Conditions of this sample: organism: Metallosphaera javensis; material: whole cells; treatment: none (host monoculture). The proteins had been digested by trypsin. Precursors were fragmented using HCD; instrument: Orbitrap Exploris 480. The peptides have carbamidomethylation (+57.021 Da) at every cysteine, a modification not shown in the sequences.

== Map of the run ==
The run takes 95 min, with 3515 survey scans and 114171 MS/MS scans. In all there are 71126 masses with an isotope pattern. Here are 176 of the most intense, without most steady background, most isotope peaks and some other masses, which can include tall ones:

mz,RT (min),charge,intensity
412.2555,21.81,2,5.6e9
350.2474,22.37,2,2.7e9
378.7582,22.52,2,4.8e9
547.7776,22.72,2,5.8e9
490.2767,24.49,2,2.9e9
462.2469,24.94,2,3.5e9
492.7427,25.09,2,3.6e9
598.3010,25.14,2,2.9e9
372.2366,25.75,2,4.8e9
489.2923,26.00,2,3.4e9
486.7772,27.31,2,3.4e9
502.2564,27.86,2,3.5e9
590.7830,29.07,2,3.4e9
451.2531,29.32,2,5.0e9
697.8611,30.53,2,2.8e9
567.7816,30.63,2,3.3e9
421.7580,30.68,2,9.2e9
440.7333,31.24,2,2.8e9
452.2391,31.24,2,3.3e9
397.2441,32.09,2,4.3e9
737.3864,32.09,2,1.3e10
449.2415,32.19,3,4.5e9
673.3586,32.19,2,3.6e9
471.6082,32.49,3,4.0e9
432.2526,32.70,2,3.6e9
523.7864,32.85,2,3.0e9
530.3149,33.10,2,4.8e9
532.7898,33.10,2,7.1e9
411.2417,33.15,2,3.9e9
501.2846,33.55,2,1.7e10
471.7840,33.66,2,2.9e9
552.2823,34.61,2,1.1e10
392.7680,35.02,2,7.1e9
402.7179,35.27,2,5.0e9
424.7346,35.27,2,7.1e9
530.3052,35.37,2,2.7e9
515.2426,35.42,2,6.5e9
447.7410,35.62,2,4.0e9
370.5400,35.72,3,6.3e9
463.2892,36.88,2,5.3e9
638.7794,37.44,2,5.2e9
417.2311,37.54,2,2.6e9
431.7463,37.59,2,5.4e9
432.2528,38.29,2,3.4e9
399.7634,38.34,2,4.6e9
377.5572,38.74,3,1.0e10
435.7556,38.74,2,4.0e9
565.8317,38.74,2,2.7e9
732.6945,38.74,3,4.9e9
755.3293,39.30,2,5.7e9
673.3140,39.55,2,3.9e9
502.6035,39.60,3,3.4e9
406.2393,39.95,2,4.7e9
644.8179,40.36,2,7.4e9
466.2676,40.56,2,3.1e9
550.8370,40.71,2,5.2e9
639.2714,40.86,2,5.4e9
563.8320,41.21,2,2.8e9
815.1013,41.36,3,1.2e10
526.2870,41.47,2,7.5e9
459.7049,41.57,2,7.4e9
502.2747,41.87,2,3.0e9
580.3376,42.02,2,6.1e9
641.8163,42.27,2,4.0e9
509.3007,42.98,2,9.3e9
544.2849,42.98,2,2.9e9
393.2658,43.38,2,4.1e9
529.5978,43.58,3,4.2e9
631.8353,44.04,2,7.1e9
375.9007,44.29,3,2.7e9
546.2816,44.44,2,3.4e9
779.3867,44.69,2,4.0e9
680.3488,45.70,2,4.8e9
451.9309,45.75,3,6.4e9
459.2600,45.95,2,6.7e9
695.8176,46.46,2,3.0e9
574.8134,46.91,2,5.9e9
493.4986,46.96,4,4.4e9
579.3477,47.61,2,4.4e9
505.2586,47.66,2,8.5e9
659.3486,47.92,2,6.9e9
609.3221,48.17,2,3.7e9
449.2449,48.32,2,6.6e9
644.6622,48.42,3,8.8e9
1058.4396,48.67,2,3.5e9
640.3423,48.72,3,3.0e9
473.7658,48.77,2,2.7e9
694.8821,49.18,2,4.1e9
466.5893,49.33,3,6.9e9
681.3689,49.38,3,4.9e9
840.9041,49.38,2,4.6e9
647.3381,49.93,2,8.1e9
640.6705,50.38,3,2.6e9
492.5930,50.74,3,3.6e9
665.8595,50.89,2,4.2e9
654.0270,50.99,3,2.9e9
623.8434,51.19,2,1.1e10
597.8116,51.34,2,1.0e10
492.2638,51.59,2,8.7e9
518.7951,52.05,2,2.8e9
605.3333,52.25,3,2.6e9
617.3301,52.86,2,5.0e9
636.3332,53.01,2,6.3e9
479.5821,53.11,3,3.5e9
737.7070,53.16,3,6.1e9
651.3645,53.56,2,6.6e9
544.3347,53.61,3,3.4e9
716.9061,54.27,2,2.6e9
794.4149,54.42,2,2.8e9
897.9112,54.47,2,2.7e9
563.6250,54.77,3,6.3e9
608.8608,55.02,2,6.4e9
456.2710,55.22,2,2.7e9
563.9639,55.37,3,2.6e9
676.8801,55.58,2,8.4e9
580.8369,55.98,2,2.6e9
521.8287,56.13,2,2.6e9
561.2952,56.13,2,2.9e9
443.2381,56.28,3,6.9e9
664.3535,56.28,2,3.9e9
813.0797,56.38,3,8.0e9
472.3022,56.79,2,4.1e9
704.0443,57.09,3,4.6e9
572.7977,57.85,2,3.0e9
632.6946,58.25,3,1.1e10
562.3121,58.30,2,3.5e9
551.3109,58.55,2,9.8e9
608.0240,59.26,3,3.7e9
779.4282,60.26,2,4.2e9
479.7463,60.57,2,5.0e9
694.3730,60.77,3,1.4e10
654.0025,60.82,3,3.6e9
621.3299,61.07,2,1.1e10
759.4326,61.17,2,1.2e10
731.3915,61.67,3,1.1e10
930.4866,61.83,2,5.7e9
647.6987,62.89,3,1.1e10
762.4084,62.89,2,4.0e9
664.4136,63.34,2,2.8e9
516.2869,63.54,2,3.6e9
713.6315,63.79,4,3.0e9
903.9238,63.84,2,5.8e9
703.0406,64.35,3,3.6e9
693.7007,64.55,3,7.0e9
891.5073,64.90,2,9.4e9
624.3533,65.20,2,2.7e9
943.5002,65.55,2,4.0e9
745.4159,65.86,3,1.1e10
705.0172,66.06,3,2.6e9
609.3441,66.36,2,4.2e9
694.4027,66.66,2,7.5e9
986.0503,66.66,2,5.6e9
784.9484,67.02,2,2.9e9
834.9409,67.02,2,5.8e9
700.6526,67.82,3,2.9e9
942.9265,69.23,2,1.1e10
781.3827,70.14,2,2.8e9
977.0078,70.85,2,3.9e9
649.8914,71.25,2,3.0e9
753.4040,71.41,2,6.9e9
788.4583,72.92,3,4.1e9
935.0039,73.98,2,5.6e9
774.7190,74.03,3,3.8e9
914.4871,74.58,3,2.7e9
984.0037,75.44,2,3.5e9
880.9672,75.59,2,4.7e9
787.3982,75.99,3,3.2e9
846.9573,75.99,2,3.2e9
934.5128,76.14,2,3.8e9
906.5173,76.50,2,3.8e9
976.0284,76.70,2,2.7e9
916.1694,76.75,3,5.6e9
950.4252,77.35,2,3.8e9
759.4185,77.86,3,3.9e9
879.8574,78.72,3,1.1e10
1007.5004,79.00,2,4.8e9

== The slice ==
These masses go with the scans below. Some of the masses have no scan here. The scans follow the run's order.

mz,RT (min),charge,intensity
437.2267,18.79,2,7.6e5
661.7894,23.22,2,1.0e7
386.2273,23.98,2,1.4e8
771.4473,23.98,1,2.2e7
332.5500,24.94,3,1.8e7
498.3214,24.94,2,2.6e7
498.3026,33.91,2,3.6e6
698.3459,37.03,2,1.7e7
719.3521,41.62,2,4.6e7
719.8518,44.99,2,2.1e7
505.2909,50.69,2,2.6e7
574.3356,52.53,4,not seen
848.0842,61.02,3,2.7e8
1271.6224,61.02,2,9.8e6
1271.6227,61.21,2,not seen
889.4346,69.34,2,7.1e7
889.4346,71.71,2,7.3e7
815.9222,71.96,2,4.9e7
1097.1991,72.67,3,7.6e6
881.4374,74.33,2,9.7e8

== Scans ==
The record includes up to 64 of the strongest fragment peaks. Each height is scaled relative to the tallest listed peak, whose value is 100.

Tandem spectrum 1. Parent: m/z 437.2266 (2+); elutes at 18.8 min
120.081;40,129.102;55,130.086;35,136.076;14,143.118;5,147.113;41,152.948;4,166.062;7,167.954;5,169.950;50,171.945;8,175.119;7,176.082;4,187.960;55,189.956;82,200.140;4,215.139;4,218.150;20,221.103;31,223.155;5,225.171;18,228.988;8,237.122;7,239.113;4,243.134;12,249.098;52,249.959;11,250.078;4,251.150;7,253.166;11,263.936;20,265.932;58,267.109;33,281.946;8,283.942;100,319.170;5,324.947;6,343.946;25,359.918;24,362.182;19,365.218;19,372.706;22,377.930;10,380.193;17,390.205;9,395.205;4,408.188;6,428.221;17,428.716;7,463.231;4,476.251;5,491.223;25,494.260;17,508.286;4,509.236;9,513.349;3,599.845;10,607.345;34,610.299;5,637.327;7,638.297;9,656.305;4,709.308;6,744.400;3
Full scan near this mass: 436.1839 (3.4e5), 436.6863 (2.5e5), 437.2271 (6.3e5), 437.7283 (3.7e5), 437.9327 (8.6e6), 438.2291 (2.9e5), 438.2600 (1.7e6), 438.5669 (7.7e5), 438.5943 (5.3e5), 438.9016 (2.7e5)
Match: EHLEFAK 0.99
Matched peaks:
* 129.102 = y1-H2O
* 249.098 = b2-H2O
* 147.113 = y1
* 120.081 = immonium F
* 130.086 = y1-NH3
* 607.345 = y5
* 267.109 = b2
* 491.223 = b4-H2O
* 372.706 = y6 2+
* 218.150 = y2
* 365.218 = y3
* 362.182 = b3-H2O
* 428.221 = p-H2O 2+
* 380.193 = b3
* 494.260 = y4
* 509.236 = b4
* 638.297 = b5-H2O
* 390.205 = int. LEF
* 428.716 = p-NH3 2+
* 476.251 = y4-H2O
* 239.113 = a2
* 656.305 = b5
* 200.140 = y2-H2O
* 744.400 = y6

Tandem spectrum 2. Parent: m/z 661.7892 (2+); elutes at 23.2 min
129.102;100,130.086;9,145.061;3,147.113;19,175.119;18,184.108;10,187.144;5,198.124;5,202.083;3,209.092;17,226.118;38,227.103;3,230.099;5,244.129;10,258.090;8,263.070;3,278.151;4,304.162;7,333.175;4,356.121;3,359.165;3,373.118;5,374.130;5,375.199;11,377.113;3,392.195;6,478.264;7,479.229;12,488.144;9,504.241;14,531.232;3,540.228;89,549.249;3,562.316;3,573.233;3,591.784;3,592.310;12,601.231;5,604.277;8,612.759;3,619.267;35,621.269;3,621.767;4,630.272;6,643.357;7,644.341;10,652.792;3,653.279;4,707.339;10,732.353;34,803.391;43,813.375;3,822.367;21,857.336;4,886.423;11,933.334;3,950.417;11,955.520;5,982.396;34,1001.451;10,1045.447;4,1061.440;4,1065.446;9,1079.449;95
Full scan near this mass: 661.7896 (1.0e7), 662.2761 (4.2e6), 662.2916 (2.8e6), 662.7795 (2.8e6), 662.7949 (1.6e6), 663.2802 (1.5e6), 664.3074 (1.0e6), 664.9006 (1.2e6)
Match: DKPCDDLSGGMK 0.99
Matched peaks:
* 129.102 = y1-H2O
* 1079.449 = y10
* 540.228 = y10 2+
* 226.118 = b2-H2O
* 982.396 = y9
* 822.367 = y8
* 147.113 = y1
* 479.229 = y5
* 592.310 = y6
* 244.129 = b2
* 707.339 = y7
* 130.086 = y1-NH3
* 488.144 = int. PCDD
* 258.090 = int. PC
* 604.277 = y11 2+
* 392.195 = y4
* 373.118 = int. PCD
* 601.231 = int. PCDDL
* 1061.440 = y10-H2O
* 653.279 = p-NH3 2+
* 278.151 = y2
* 227.103 = b2-NH3
* 202.083 = int. SGG
Likely interfering peptide: GSNDM[Oxidation]ALDEAER [z=2] - b2 145.061, y1 175.119, y2 304.162, b4 374.130, y3 375.199, y4 504.241, y5 619.267, y6 732.353, y7 803.391, y9 1065.446

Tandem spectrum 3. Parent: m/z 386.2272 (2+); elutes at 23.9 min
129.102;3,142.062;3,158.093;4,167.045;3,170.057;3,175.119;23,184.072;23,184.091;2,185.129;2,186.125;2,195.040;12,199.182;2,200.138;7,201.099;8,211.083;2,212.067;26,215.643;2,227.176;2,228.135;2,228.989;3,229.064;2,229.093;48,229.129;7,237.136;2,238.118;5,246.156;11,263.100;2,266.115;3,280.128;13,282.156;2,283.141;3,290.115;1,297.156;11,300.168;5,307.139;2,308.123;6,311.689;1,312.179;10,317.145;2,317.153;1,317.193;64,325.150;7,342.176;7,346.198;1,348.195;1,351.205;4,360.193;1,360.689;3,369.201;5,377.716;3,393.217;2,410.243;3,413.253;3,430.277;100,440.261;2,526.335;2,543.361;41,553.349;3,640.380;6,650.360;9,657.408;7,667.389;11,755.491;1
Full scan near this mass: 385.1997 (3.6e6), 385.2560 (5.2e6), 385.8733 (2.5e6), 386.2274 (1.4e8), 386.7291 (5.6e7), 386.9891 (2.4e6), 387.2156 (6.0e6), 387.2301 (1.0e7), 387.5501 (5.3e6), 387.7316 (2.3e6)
Match: NNILAAR 0.99
Matched peaks:
* 430.277 = y4
* 317.193 = y3
* 229.093 = b2
* 543.361 = y5
* 212.067 = b2-NH3
* 175.119 = y1
* 246.156 = y2
* 201.099 = a2
* 342.176 = b3
* 200.138 = int. NI-CO
* 325.150 = b3-NH3
* 229.129 = y2-NH3
* 657.408 = y6
* 640.380 = y6-NH3
* 300.168 = y3-NH3
* 158.093 = y1-NH3
* 413.253 = y4-NH3
* 377.716 = p-NH3 2+
* 185.129 = int. LA
* 215.643 = y4 2+
* 199.182 = int. IL-CO
* 211.083 = b2-H2O
* 526.335 = y5-NH3
* 228.135 = int. NI
* 227.176 = int. IL

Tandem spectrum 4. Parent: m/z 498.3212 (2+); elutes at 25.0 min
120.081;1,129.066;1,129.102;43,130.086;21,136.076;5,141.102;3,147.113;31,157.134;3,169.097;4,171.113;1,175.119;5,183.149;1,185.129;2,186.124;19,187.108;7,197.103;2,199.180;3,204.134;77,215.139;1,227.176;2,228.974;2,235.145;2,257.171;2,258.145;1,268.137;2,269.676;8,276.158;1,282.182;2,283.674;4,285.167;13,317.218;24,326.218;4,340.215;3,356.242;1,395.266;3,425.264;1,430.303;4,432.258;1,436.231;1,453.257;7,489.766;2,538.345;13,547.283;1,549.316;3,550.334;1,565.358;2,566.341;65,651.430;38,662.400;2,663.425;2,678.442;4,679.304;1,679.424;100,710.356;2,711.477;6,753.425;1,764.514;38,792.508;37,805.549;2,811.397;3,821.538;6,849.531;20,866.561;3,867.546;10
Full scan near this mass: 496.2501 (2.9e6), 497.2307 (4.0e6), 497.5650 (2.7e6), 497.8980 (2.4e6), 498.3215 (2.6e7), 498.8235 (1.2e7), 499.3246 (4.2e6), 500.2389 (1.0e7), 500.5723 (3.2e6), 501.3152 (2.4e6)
Match: AGRPAIIIGK 0.99
Matched peaks:
* 679.424 = b7
* 204.134 = y2
* 566.341 = b6
* 129.102 = y1-H2O
* 651.430 = a7
* 764.514 = a8
* 792.508 = b8
* 147.113 = y1
* 317.218 = y3
* 130.086 = y1-NH3
* 849.531 = b9
* 186.124 = y2-H2O
* 538.345 = a6
* 285.167 = b3
* 453.257 = b5
* 187.108 = y2-NH3
* 821.538 = a9
* 711.477 = y7
* 169.097 = int. PA
* 430.303 = y4
* 283.674 = b6 2+
* 340.215 = b7 2+
* 395.266 = int. PAII
* 141.102 = int. PA-CO
* 549.316 = b6-NH3
* 199.180 = int. II-CO
* 157.134 = int. AI-CO
* 282.182 = int. PAI
* 662.400 = b7-NH3
* 257.171 = a3
* 268.137 = b3-NH3
* 185.129 = int. AI
* 227.176 = int. II
* 356.242 = y7 2+
* 171.113 = int. IG
* 436.231 = b5-NH3
* 129.066 = b2
* 425.264 = a5

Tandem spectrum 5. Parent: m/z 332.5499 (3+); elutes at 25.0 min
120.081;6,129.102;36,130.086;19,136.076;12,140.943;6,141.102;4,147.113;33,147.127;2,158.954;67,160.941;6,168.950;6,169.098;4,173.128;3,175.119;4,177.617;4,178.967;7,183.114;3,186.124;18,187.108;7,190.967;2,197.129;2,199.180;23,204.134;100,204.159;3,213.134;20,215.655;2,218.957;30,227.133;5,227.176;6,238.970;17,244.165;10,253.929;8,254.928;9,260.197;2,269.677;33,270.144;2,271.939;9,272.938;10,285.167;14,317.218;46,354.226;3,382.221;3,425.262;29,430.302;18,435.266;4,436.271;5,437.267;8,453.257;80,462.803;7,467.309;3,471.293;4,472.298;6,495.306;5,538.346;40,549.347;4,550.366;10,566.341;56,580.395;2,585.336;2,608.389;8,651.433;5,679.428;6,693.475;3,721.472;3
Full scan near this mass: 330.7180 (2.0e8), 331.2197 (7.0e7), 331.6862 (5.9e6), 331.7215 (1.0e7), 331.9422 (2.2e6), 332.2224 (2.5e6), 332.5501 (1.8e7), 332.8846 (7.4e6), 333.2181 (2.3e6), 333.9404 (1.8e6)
Same neutral mass as scan 4, at another charge and at about the same time. The peaks in common include scan 4's b3, b5, b6, b7, y1, y2, y3 and y4.
Match: AGRPAIIIGK 0.99
Matched peaks:
* 204.134 = y2
* 453.257 = b5
* 566.341 = b6
* 317.218 = y3
* 538.346 = a6
* 129.102 = y1-H2O
* 147.113 = y1
* 425.262 = a5
* 199.180 = int. II-CO
* 130.086 = y1-NH3
* 430.302 = y4
* 186.124 = y2-H2O
* 285.167 = b3
* 462.803 = y9 2+
* 187.108 = y2-NH3
* 227.176 = int. II
* 679.428 = b7
* 227.133 = b5 2+
* 651.433 = a7
* 141.102 = int. PA-CO
* 169.098 = int. PA
* 382.221 = b4
* 354.226 = a4
* 215.655 = y4 2+

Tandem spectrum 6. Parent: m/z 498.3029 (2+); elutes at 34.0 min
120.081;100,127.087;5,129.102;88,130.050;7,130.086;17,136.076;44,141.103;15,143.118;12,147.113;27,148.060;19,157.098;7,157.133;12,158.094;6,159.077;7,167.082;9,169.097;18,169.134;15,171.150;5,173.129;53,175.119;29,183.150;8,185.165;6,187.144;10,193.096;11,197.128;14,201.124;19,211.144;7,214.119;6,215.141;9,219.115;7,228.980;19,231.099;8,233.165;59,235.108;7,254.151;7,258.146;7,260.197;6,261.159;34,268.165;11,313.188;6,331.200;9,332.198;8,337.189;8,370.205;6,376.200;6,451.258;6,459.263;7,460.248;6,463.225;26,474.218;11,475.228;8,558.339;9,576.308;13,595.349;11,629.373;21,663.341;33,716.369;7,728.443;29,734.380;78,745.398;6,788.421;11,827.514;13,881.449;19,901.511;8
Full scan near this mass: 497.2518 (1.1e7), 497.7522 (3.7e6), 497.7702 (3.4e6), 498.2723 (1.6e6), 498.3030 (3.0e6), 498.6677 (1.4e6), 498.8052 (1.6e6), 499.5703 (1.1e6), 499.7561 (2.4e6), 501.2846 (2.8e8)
Match: APVVAVIGNR 0.90
Matched peaks:
* 728.443 = y7
* 175.119 = y1
* 629.373 = y6
* 169.097 = b2
* 141.103 = a2
* 827.514 = y8
* 268.165 = b3
* 558.339 = y5
* 459.263 = y4
* 158.094 = y1-NH3

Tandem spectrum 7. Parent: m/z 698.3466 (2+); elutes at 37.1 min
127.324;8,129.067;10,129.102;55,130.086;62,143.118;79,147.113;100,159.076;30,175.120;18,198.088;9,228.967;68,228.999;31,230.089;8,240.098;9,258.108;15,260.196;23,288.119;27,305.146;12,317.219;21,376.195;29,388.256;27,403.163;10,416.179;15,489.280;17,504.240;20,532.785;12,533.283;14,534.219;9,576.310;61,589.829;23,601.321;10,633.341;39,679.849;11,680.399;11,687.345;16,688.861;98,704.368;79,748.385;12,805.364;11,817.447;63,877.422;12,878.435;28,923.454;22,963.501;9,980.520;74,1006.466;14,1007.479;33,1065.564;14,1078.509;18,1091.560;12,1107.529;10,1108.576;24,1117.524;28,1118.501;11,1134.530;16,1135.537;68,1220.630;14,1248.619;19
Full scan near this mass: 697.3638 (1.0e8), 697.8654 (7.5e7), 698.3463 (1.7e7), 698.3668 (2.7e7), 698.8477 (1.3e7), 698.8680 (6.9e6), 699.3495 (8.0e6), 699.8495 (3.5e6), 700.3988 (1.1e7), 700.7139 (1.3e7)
Match: TGEQYLQSISNR 0.99
Matched peaks:
* 704.368 = y6
* 980.520 = y8
* 817.447 = y7
* 576.310 = y5
* 159.076 = b2
* 376.195 = y3
* 288.119 = b3
* 1108.576 = y9
* 175.120 = y1
* 489.280 = y4
* 687.345 = y6-NH3
* 416.179 = b4
* 1091.560 = y9-NH3
* 1107.529 = b10
* 963.501 = y8-NH3

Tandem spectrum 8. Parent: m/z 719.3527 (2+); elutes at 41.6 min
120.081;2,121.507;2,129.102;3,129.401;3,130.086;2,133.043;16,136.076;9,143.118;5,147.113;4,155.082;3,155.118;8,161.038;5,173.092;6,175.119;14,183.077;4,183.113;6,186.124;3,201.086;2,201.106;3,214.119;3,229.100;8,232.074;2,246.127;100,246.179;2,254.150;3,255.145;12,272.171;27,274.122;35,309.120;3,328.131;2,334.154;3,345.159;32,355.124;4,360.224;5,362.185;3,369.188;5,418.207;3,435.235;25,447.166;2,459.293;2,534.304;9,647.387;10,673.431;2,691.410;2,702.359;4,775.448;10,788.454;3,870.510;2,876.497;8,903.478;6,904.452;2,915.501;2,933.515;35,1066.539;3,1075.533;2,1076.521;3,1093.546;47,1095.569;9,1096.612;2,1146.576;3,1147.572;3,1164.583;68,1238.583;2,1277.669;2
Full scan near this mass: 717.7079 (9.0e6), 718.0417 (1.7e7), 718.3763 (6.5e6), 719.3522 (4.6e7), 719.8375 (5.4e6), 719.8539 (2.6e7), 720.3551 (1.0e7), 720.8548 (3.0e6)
Match: CLACGTQLVYPR 0.99
Matched peaks:
* 246.127 = a2
* 1164.583 = y10
* 1093.546 = y9
* 274.122 = b2
* 933.515 = y8
* 345.159 = b3
* 272.171 = y2
* 435.235 = y3
* 133.043 = a1
* 175.119 = y1
* 255.145 = y2-NH3
* 775.448 = y6
* 647.387 = y5
* 136.076 = immonium Y
* 534.304 = y4
* 876.497 = y7
* 1076.521 = y9-NH3
* 1147.572 = y10-H2O 13C
* 418.207 = y3-NH3
* 1146.576 = y10-H2O
* 232.074 = int. AC
* 1277.669 = y11
* 1075.533 = y9-H2O
* 447.166 = int. CGTQ
* 915.501 = y8-H2O

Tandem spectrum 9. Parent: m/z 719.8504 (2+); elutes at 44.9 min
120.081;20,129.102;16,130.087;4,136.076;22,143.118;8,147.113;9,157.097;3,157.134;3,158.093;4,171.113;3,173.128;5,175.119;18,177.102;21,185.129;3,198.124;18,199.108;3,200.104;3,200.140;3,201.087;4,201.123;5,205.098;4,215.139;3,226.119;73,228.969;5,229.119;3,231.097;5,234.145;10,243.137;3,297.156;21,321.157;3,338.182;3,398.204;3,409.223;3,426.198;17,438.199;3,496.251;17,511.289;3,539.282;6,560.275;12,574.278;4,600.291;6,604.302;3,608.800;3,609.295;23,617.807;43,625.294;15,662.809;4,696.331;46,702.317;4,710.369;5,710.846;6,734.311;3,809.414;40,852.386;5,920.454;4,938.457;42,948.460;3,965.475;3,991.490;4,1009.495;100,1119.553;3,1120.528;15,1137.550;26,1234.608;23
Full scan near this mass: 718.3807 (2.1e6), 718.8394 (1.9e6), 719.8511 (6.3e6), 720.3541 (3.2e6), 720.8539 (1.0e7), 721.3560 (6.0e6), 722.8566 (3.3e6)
Match: GFPQAEIAESAYR 0.99
Matched peaks:
* 1009.495 = y9
* 226.119 = int. PQ
* 696.331 = y6
* 617.807 = y11 2+
* 938.457 = y8
* 809.414 = y7
* 1137.550 = y10
* 1234.608 = y11
* 609.295 = y11-NH3 2+
* 136.076 = immonium Y
* 297.156 = int. PQA
* 177.102 = a2
* 120.081 = immonium F
* 198.124 = int. PQ-CO
* 175.119 = y1
* 426.198 = int. PQAE
* 496.251 = y4
* 625.294 = y5
* 1120.528 = y10-NH3
* 560.275 = y10-H2O 2+
* 710.846 = p-H2O 2+
* 539.282 = int. PQAEI
* 991.490 = y9-H2O
* 920.454 = y8-H2O
* 201.087 = int. AE
* 205.098 = b2
* 158.093 = y1-NH3
* 157.134 = int. IA-CO
* 338.182 = y2
* 321.157 = y2-NH3
* 608.800 = y11-H2O 2+
* 200.104 = int. QA
* 185.129 = int. IA
* 409.223 = y3

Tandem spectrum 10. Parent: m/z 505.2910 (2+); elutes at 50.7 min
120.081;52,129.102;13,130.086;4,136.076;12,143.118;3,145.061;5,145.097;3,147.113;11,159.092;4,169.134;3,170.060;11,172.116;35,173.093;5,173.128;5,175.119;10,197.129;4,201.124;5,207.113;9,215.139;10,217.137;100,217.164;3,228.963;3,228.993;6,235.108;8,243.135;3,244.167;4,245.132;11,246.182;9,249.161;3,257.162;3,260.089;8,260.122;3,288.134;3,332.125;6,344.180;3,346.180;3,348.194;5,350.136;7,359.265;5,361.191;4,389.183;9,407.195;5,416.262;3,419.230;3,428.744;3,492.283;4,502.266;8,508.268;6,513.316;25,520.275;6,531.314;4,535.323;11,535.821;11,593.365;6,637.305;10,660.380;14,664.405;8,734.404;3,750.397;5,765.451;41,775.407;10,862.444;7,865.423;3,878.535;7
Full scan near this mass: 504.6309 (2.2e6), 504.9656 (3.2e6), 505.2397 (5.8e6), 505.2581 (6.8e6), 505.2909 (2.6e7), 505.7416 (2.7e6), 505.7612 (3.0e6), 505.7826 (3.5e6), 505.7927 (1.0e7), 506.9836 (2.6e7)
Match: MITASFLVK 0.99
Matched peaks:
* 217.137 = a2
* 120.081 = immonium F
* 765.451 = y7
* 129.102 = y1-H2O
* 147.113 = y1
* 245.132 = b2
* 215.139 = int. IT
* 246.182 = y2
* 207.113 = int. SF-CO
* 664.405 = y6
* 235.108 = int. SF
* 878.535 = y8
* 593.365 = y5
* 359.265 = y3
* 348.194 = int. SFL
* 407.195 = int. TASF
* 173.093 = int. TA
* 130.086 = y1-NH3
* 197.129 = int. IT-H2O
* 145.097 = int. TA-CO
* 260.122 = int. TAS
* 346.180 = b3
* 419.230 = int. ASFL
Likely interfering peptide: SGDLEFWR [z=2] - b2 145.061, y1 175.119, b3 260.089, y3 508.268, y4 637.305, y5 750.397, y6 865.423

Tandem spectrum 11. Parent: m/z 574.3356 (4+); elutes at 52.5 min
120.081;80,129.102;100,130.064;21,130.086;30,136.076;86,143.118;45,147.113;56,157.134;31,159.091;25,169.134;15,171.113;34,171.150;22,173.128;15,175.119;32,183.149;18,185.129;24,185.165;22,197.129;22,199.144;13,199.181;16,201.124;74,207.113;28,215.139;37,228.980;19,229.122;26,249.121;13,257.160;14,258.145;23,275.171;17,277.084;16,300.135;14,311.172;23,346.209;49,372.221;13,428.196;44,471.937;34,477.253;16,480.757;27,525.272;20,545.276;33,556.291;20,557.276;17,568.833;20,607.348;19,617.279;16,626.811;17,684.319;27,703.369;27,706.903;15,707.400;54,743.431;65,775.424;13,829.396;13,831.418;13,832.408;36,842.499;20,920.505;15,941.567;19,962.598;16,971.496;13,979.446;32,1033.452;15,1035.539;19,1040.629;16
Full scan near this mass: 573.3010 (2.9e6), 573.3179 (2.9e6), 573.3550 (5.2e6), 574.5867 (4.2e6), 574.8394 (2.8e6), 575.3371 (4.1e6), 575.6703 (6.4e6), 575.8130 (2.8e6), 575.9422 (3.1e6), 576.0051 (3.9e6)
Match: VASSKLPLDTEIVVVPLKEEK 0.90
Matched peaks:
* 129.102 = y1-H2O
* 743.431 = y6
* 147.113 = y1
* 143.118 = a2
* 171.113 = b2
* 130.086 = y1-NH3
* 258.145 = b3
* 842.499 = y7
* 941.567 = y8
* 1040.629 = y9
* 372.221 = y6 2+

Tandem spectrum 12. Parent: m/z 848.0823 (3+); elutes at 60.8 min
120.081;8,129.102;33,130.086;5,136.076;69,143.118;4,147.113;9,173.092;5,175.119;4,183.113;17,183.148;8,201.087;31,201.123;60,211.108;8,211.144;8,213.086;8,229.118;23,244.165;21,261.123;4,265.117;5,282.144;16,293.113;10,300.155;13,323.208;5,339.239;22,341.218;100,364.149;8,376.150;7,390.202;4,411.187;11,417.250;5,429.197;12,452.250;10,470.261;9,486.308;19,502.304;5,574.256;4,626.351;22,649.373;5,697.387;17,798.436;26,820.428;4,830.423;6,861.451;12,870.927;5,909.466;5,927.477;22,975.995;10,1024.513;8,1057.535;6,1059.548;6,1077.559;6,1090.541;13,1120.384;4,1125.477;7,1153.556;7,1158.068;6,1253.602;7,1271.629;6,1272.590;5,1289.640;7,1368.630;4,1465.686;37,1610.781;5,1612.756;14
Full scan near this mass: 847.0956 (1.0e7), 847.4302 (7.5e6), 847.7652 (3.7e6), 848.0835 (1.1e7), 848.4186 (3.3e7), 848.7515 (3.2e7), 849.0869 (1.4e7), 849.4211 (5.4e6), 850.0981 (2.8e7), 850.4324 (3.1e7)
Match: EVAEYPLKFPDYYETAGVEPPK 0.99
Matched peaks:
* 341.218 = y3
* 136.076 = immonium Y
* 201.123 = a2
* 1465.686 = y13
* 129.102 = y1-H2O
* 201.087 = int. AE
* 798.436 = y8
* 229.118 = b2
* 339.239 = int. PLK
* 626.351 = y6
* 927.477 = y9
* 244.165 = y2
* 486.308 = int. PLKF
* 697.387 = y7
* 282.144 = b3-H2O
* 1612.756 = y14
* 300.155 = b3
* 1090.541 = y10
* 429.197 = b4
* 411.187 = b4-H2O
* 975.995 = y17 2+
* 452.250 = y4-H2O
* 293.113 = int. EY
* 147.113 = y1
* 470.261 = y4
* 211.108 = b2-H2O
* 213.086 = int. PD
* 183.148 = int. PL-CO
* 120.081 = immonium F
* 211.144 = int. PL
* 364.149 = int. AEY
* 1253.602 = y11
* 376.150 = int. PDY
* 1289.640 = b11
* 1077.559 = b9
* 1057.535 = y18 2+
* 1271.629 = b11-H2O
* 1059.548 = b9-H2O
* 870.927 = y15 2+
* 502.304 = int. YPLK
* 173.092 = int. TA
* 265.117 = int. EY-CO
* 323.208 = y3-H2O
* 909.466 = y9-H2O
* 130.086 = y1-NH3
* 1368.630 = y12
* 261.123 = int. YP

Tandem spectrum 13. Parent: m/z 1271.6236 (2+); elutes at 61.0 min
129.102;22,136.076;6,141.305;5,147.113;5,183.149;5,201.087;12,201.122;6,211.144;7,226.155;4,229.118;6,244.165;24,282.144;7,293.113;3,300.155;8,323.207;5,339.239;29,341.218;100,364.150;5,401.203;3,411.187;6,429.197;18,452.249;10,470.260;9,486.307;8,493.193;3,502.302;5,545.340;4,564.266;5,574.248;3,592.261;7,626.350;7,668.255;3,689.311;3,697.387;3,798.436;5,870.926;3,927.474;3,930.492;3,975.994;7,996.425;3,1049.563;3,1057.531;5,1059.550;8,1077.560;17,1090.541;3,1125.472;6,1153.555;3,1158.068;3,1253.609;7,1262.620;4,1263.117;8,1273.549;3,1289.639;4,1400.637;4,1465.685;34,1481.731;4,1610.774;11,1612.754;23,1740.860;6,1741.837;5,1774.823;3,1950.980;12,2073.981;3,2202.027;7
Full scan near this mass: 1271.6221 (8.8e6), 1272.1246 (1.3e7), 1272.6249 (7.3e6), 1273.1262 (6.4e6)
Same neutral mass as scan 12, in a different charge state and at about the same time. Recurring here: scan 12's y9, y10, y11, y13, y14, y15 2+, y17 2+ and y18 2+.
Match: EVAEYPLKFPDYYETAGVEPPK 0.99
Matched peaks:
* 341.218 = y3
* 1465.685 = y13
* 339.239 = int. PLK
* 244.165 = y2
* 1612.754 = y14
* 129.102 = y1-H2O
* 429.197 = b4
* 1077.560 = b9
* 201.087 = int. AE
* 1950.980 = y17
* 452.249 = y4-H2O
* 470.260 = y4
* 486.307 = int. PLKF
* 300.155 = b3
* 1263.117 = p-NH3 2+
* 1059.550 = b9-H2O
* 975.994 = y17 2+
* 1253.609 = y11
* 626.350 = y6
* 592.261 = b5
* 211.144 = int. PL
* 2202.027 = b19
* 282.144 = b3-H2O
* 229.118 = b2
* 411.187 = b4-H2O
* 136.076 = immonium Y
* 1740.860 = y15
* 201.122 = a2
* 364.150 = int. AEY
* 183.149 = int. PL-CO
* 502.302 = int. YPLK
* 147.113 = y1
* 798.436 = y8
* 323.207 = y3-H2O
* 564.266 = a5
* 1057.531 = y18 2+
* 1289.639 = b11
* 226.155 = y2-H2O
* 1262.620 = p-H2O 2+
* 293.113 = int. EY
* 697.387 = y7
* 574.248 = b5-H2O
* 668.255 = int. PDYYE
* 401.203 = a4
* 870.926 = y15 2+
* 927.474 = y9
* 689.311 = b6
* 1090.541 = y10
* 1049.563 = a9
* 930.492 = b8

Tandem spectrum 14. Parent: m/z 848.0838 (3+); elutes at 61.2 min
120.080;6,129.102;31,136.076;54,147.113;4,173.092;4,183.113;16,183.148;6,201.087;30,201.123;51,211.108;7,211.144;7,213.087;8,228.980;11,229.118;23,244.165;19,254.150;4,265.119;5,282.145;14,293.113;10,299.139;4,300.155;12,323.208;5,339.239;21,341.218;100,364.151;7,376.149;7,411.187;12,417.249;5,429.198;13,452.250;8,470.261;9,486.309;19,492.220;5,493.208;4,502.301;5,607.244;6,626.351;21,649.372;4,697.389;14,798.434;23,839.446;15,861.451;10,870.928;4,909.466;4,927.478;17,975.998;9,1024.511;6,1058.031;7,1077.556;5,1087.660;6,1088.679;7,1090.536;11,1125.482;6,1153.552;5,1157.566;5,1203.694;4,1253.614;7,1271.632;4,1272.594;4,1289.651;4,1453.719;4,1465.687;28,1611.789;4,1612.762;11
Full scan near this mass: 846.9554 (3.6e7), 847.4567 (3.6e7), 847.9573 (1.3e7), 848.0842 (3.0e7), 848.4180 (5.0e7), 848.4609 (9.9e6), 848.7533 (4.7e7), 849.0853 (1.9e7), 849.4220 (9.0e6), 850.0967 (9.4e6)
Same neutral mass as scan 13, at another charge and at about the same time. Recurring here: scan 13's y8, y9, y10, y11, y13, y14, y15 2+ and y17 2+.
Match: EVAEYPLKFPDYYETAGVEPPK 0.99
Matched peaks:
* 341.218 = y3
* 136.076 = immonium Y
* 201.123 = a2
* 129.102 = y1-H2O
* 201.087 = int. AE
* 1465.687 = y13
* 229.118 = b2
* 798.434 = y8
* 339.239 = int. PLK
* 626.351 = y6
* 486.309 = int. PLKF
* 244.165 = y2
* 927.478 = y9
* 282.145 = b3-H2O
* 697.389 = y7
* 429.198 = b4
* 411.187 = b4-H2O
* 300.155 = b3
* 1090.536 = y10
* 1612.762 = y14
* 293.113 = int. EY
* 975.998 = y17 2+
* 470.261 = y4
* 213.087 = int. PD
* 452.250 = y4-H2O
* 364.151 = int. AEY
* 211.144 = int. PL
* 1253.614 = y11
* 376.149 = int. PDY
* 211.108 = b2-H2O
* 120.080 = immonium F
* 183.148 = int. PL-CO
* 323.208 = y3-H2O
* 1077.556 = b9
* 502.301 = int. YPLK
* 1157.566 = y20 2+
* 265.119 = int. EY-CO
* 173.092 = int. TA
* 909.466 = y9-H2O
* 147.113 = y1
* 1289.651 = b11
* 1271.632 = b11-H2O
* 870.928 = y15 2+

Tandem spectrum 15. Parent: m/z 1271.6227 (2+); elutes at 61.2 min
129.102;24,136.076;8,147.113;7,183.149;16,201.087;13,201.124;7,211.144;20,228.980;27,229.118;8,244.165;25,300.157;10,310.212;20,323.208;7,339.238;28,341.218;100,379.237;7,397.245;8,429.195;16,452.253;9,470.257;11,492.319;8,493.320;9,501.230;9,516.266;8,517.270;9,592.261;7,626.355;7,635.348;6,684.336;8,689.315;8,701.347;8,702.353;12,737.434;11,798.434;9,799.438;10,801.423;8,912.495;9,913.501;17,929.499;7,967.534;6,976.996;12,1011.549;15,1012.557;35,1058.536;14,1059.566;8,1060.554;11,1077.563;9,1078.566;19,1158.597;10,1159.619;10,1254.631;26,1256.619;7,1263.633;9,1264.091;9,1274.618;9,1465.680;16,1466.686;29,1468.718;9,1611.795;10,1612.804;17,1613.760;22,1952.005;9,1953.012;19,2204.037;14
Same neutral mass as scan 14, in a different charge state and at about the same time. Shared peaks include that scan's b9, y1, y2, y3, y4, y6, y8 and y13.
Match: EVAEYPLKFPDYYETAGVEPPK 0.99
Matched peaks:
* 341.218 = y3
* 339.238 = int. PLK
* 244.165 = y2
* 129.102 = y1-H2O
* 1465.680 = y13
* 429.195 = b4
* 470.257 = y4
* 300.157 = b3
* 798.434 = y8
* 452.253 = y4-H2O
* 1077.563 = b9
* 229.118 = b2
* 689.315 = b6
* 136.076 = immonium Y
* 626.355 = y6
* 323.208 = y3-H2O
* 147.113 = y1
* 201.124 = a2
* 592.261 = b5

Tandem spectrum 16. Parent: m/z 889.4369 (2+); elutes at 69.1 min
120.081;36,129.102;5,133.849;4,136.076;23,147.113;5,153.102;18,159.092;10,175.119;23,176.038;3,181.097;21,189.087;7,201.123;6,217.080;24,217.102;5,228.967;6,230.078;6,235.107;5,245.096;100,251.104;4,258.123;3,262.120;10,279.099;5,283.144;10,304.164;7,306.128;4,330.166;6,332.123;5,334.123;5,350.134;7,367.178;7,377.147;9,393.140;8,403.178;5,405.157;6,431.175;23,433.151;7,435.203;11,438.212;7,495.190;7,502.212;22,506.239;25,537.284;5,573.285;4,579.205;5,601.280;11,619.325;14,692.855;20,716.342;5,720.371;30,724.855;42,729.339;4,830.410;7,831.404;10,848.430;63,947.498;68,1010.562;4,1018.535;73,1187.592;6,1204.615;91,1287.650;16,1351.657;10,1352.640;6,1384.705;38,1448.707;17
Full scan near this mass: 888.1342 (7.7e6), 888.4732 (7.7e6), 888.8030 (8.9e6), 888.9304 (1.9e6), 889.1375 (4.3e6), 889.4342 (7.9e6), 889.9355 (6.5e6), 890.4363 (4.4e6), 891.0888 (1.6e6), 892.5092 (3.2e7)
Match: no confident match

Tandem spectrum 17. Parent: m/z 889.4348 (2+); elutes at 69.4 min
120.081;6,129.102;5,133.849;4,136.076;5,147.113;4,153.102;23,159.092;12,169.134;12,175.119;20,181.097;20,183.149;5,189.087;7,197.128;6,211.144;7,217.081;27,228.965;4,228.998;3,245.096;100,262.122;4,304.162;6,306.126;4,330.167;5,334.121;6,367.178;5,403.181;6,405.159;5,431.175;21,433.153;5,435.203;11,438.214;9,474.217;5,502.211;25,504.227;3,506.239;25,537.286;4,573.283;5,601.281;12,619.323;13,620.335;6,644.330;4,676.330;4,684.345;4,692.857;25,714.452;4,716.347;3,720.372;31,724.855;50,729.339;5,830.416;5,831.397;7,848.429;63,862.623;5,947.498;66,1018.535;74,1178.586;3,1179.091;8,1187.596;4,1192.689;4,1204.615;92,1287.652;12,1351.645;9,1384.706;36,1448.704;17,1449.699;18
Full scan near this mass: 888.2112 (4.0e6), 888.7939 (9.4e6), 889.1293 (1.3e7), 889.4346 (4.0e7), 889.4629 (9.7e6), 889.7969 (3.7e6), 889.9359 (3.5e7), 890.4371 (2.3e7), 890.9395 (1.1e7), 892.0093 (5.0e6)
Match: no confident match

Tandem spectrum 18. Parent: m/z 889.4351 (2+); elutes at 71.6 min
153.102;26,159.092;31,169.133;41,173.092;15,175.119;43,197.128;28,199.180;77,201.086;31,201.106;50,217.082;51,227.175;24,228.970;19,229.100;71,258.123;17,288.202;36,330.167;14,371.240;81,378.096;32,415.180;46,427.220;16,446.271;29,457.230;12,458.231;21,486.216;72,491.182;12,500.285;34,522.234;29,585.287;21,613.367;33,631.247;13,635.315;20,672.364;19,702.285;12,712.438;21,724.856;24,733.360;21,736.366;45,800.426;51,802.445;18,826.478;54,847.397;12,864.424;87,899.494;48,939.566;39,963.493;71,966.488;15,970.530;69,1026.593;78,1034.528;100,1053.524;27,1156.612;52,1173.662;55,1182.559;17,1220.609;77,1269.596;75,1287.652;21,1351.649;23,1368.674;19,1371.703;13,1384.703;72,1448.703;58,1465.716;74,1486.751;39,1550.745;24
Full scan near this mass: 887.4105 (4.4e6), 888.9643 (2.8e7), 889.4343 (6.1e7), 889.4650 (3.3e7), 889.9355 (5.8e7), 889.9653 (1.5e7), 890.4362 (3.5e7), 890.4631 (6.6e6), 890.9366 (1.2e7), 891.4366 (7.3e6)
Match: TDIPMWAVQTVAM[Oxidation]E[Methyl]R 0.55
Matched peaks:
* 1034.528 = y9
* 864.424 = y7
* 1220.609 = y10
* 486.216 = int. PMWA
* 1384.703 = y12-CH4SO
* 963.493 = y8
* 970.530 = y9-CH4SO
* 1448.703 = y12
* 1156.612 = y10-CH4SO
* 217.082 = b2
* 800.426 = y7-CH4SO
* 899.494 = y8-CH4SO
* 415.180 = int. PMW
* 736.366 = y6
* 175.119 = y1
* 159.092 = immonium W
* 724.856 = y12 2+
* 1351.649 = y11
* 585.287 = int. PMWAV
* 1287.652 = y11-CH4SO
* 635.315 = y5
* 672.364 = y6-CH4SO
* 427.220 = b4
* 330.167 = b3
* 847.397 = y7-NH3

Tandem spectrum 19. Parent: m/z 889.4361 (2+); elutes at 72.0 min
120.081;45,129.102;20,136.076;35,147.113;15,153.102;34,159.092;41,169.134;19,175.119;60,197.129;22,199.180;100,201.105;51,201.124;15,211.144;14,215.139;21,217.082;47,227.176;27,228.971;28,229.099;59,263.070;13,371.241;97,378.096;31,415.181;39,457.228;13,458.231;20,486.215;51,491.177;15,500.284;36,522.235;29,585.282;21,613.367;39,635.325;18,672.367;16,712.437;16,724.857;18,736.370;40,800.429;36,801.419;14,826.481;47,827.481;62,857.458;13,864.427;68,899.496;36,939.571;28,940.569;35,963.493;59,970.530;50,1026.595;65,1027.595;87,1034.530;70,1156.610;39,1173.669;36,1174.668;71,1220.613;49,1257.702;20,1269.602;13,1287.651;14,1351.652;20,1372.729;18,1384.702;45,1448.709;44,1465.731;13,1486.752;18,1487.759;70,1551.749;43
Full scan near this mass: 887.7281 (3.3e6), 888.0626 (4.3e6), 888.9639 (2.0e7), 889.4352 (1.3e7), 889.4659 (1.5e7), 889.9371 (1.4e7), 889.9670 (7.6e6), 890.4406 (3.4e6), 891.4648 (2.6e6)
Match: TDIPMWAVQTVAM[Oxidation]E[Methyl]R 0.55
Matched peaks:
* 1034.530 = y9
* 864.427 = y7
* 175.119 = y1
* 963.493 = y8
* 486.215 = int. PMWA
* 970.530 = y9-CH4SO
* 1220.613 = y10
* 217.082 = b2
* 1384.702 = y12-CH4SO
* 1448.709 = y12
* 159.092 = immonium W
* 736.370 = y6
* 415.181 = int. PMW
* 1156.610 = y10-CH4SO
* 899.496 = y8-CH4SO
* 800.429 = y7-CH4SO
* 1351.652 = y11
* 724.857 = y12 2+
* 635.325 = y5
* 672.367 = y6-CH4SO
* 1287.651 = y11-CH4SO

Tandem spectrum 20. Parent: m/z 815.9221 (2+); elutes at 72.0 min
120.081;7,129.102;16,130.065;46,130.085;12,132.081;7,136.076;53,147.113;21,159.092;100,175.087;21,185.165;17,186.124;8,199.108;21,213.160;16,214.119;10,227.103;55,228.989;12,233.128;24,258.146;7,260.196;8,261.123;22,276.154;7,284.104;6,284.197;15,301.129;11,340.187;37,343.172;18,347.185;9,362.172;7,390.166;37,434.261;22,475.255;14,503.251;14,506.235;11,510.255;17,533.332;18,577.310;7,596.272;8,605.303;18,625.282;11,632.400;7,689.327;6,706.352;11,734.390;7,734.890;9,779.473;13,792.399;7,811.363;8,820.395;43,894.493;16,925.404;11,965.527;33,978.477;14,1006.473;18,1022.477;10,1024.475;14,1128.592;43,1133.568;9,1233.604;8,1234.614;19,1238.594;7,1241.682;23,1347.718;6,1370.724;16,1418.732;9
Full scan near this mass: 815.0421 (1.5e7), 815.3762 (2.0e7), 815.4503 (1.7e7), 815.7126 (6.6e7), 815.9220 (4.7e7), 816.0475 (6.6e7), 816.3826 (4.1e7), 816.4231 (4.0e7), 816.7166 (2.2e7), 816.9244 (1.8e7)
Match: YPELYADFVVSSLK 0.99
Matched peaks:
* 136.076 = immonium Y
* 1128.592 = y10
* 390.166 = b3
* 340.187 = int. PEL
* 965.527 = y9
* 233.128 = a2
* 1241.682 = y11
* 261.123 = b2
* 434.261 = y4
* 147.113 = y1
* 533.332 = y5
* 894.493 = y8
* 1370.724 = y12
* 129.102 = y1-H2O
* 475.255 = a4
* 503.251 = b4
* 779.473 = y7
* 130.085 = y1-NH3
* 734.890 = y13 2+ 13C
* 260.196 = y2
* 120.081 = immonium F
* 632.400 = y6
* 362.172 = a3
* 734.390 = y13 2+

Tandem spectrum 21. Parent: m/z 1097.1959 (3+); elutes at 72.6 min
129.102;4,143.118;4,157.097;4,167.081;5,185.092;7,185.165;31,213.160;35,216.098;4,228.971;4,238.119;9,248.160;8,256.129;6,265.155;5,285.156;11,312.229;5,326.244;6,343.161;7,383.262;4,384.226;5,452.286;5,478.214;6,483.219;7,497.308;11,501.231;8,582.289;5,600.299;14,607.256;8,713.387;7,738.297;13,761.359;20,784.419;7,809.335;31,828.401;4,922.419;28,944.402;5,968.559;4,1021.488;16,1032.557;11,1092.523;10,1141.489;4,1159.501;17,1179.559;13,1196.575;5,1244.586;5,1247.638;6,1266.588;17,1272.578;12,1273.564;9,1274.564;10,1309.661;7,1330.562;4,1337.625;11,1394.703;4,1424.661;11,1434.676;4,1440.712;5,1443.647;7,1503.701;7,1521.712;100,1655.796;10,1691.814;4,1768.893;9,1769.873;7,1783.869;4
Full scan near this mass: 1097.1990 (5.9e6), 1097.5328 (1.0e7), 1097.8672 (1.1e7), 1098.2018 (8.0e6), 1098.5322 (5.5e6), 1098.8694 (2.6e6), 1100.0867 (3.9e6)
Match: no confident match

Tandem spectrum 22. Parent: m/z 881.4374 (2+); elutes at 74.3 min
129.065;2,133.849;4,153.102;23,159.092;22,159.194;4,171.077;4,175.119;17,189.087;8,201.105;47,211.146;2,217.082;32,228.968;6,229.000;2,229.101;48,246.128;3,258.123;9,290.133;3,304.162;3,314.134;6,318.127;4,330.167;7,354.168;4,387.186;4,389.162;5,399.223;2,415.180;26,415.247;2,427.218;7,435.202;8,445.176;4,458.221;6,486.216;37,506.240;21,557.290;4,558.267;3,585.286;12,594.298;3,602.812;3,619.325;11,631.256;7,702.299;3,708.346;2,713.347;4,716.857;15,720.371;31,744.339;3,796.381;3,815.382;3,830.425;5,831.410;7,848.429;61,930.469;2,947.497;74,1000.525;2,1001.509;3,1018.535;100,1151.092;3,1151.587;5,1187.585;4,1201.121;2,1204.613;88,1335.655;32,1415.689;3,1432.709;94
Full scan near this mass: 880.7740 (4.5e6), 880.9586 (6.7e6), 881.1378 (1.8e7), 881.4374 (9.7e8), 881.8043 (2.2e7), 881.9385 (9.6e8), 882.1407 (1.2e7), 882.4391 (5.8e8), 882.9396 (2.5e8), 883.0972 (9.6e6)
Match: unknown

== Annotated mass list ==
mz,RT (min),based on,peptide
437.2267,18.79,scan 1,EHLEFAK
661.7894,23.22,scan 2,DKPCDDLSGGMK
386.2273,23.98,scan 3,NNILAAR
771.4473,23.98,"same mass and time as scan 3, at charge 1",NNILAAR
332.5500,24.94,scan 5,AGRPAIIIGK
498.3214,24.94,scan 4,AGRPAIIIGK
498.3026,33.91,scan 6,APVVAVIGNR
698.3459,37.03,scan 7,TGEQYLQSISNR
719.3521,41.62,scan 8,CLACGTQLVYPR
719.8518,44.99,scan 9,GFPQAEIAESAYR
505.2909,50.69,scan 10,MITASFLVK
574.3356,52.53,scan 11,VASSKLPLDTEIVVVPLKEEK
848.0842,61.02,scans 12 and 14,EVAEYPLKFPDYYETAGVEPPK
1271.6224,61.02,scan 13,EVAEYPLKFPDYYETAGVEPPK
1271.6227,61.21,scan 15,EVAEYPLKFPDYYETAGVEPPK
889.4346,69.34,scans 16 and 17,unlabelled
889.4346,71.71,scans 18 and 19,TDIPMWAVQTVAM[Oxidation]E[Methyl]R (uncertain)
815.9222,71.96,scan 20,YPELYADFVVSSLK
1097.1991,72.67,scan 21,unlabelled
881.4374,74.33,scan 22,unlabelled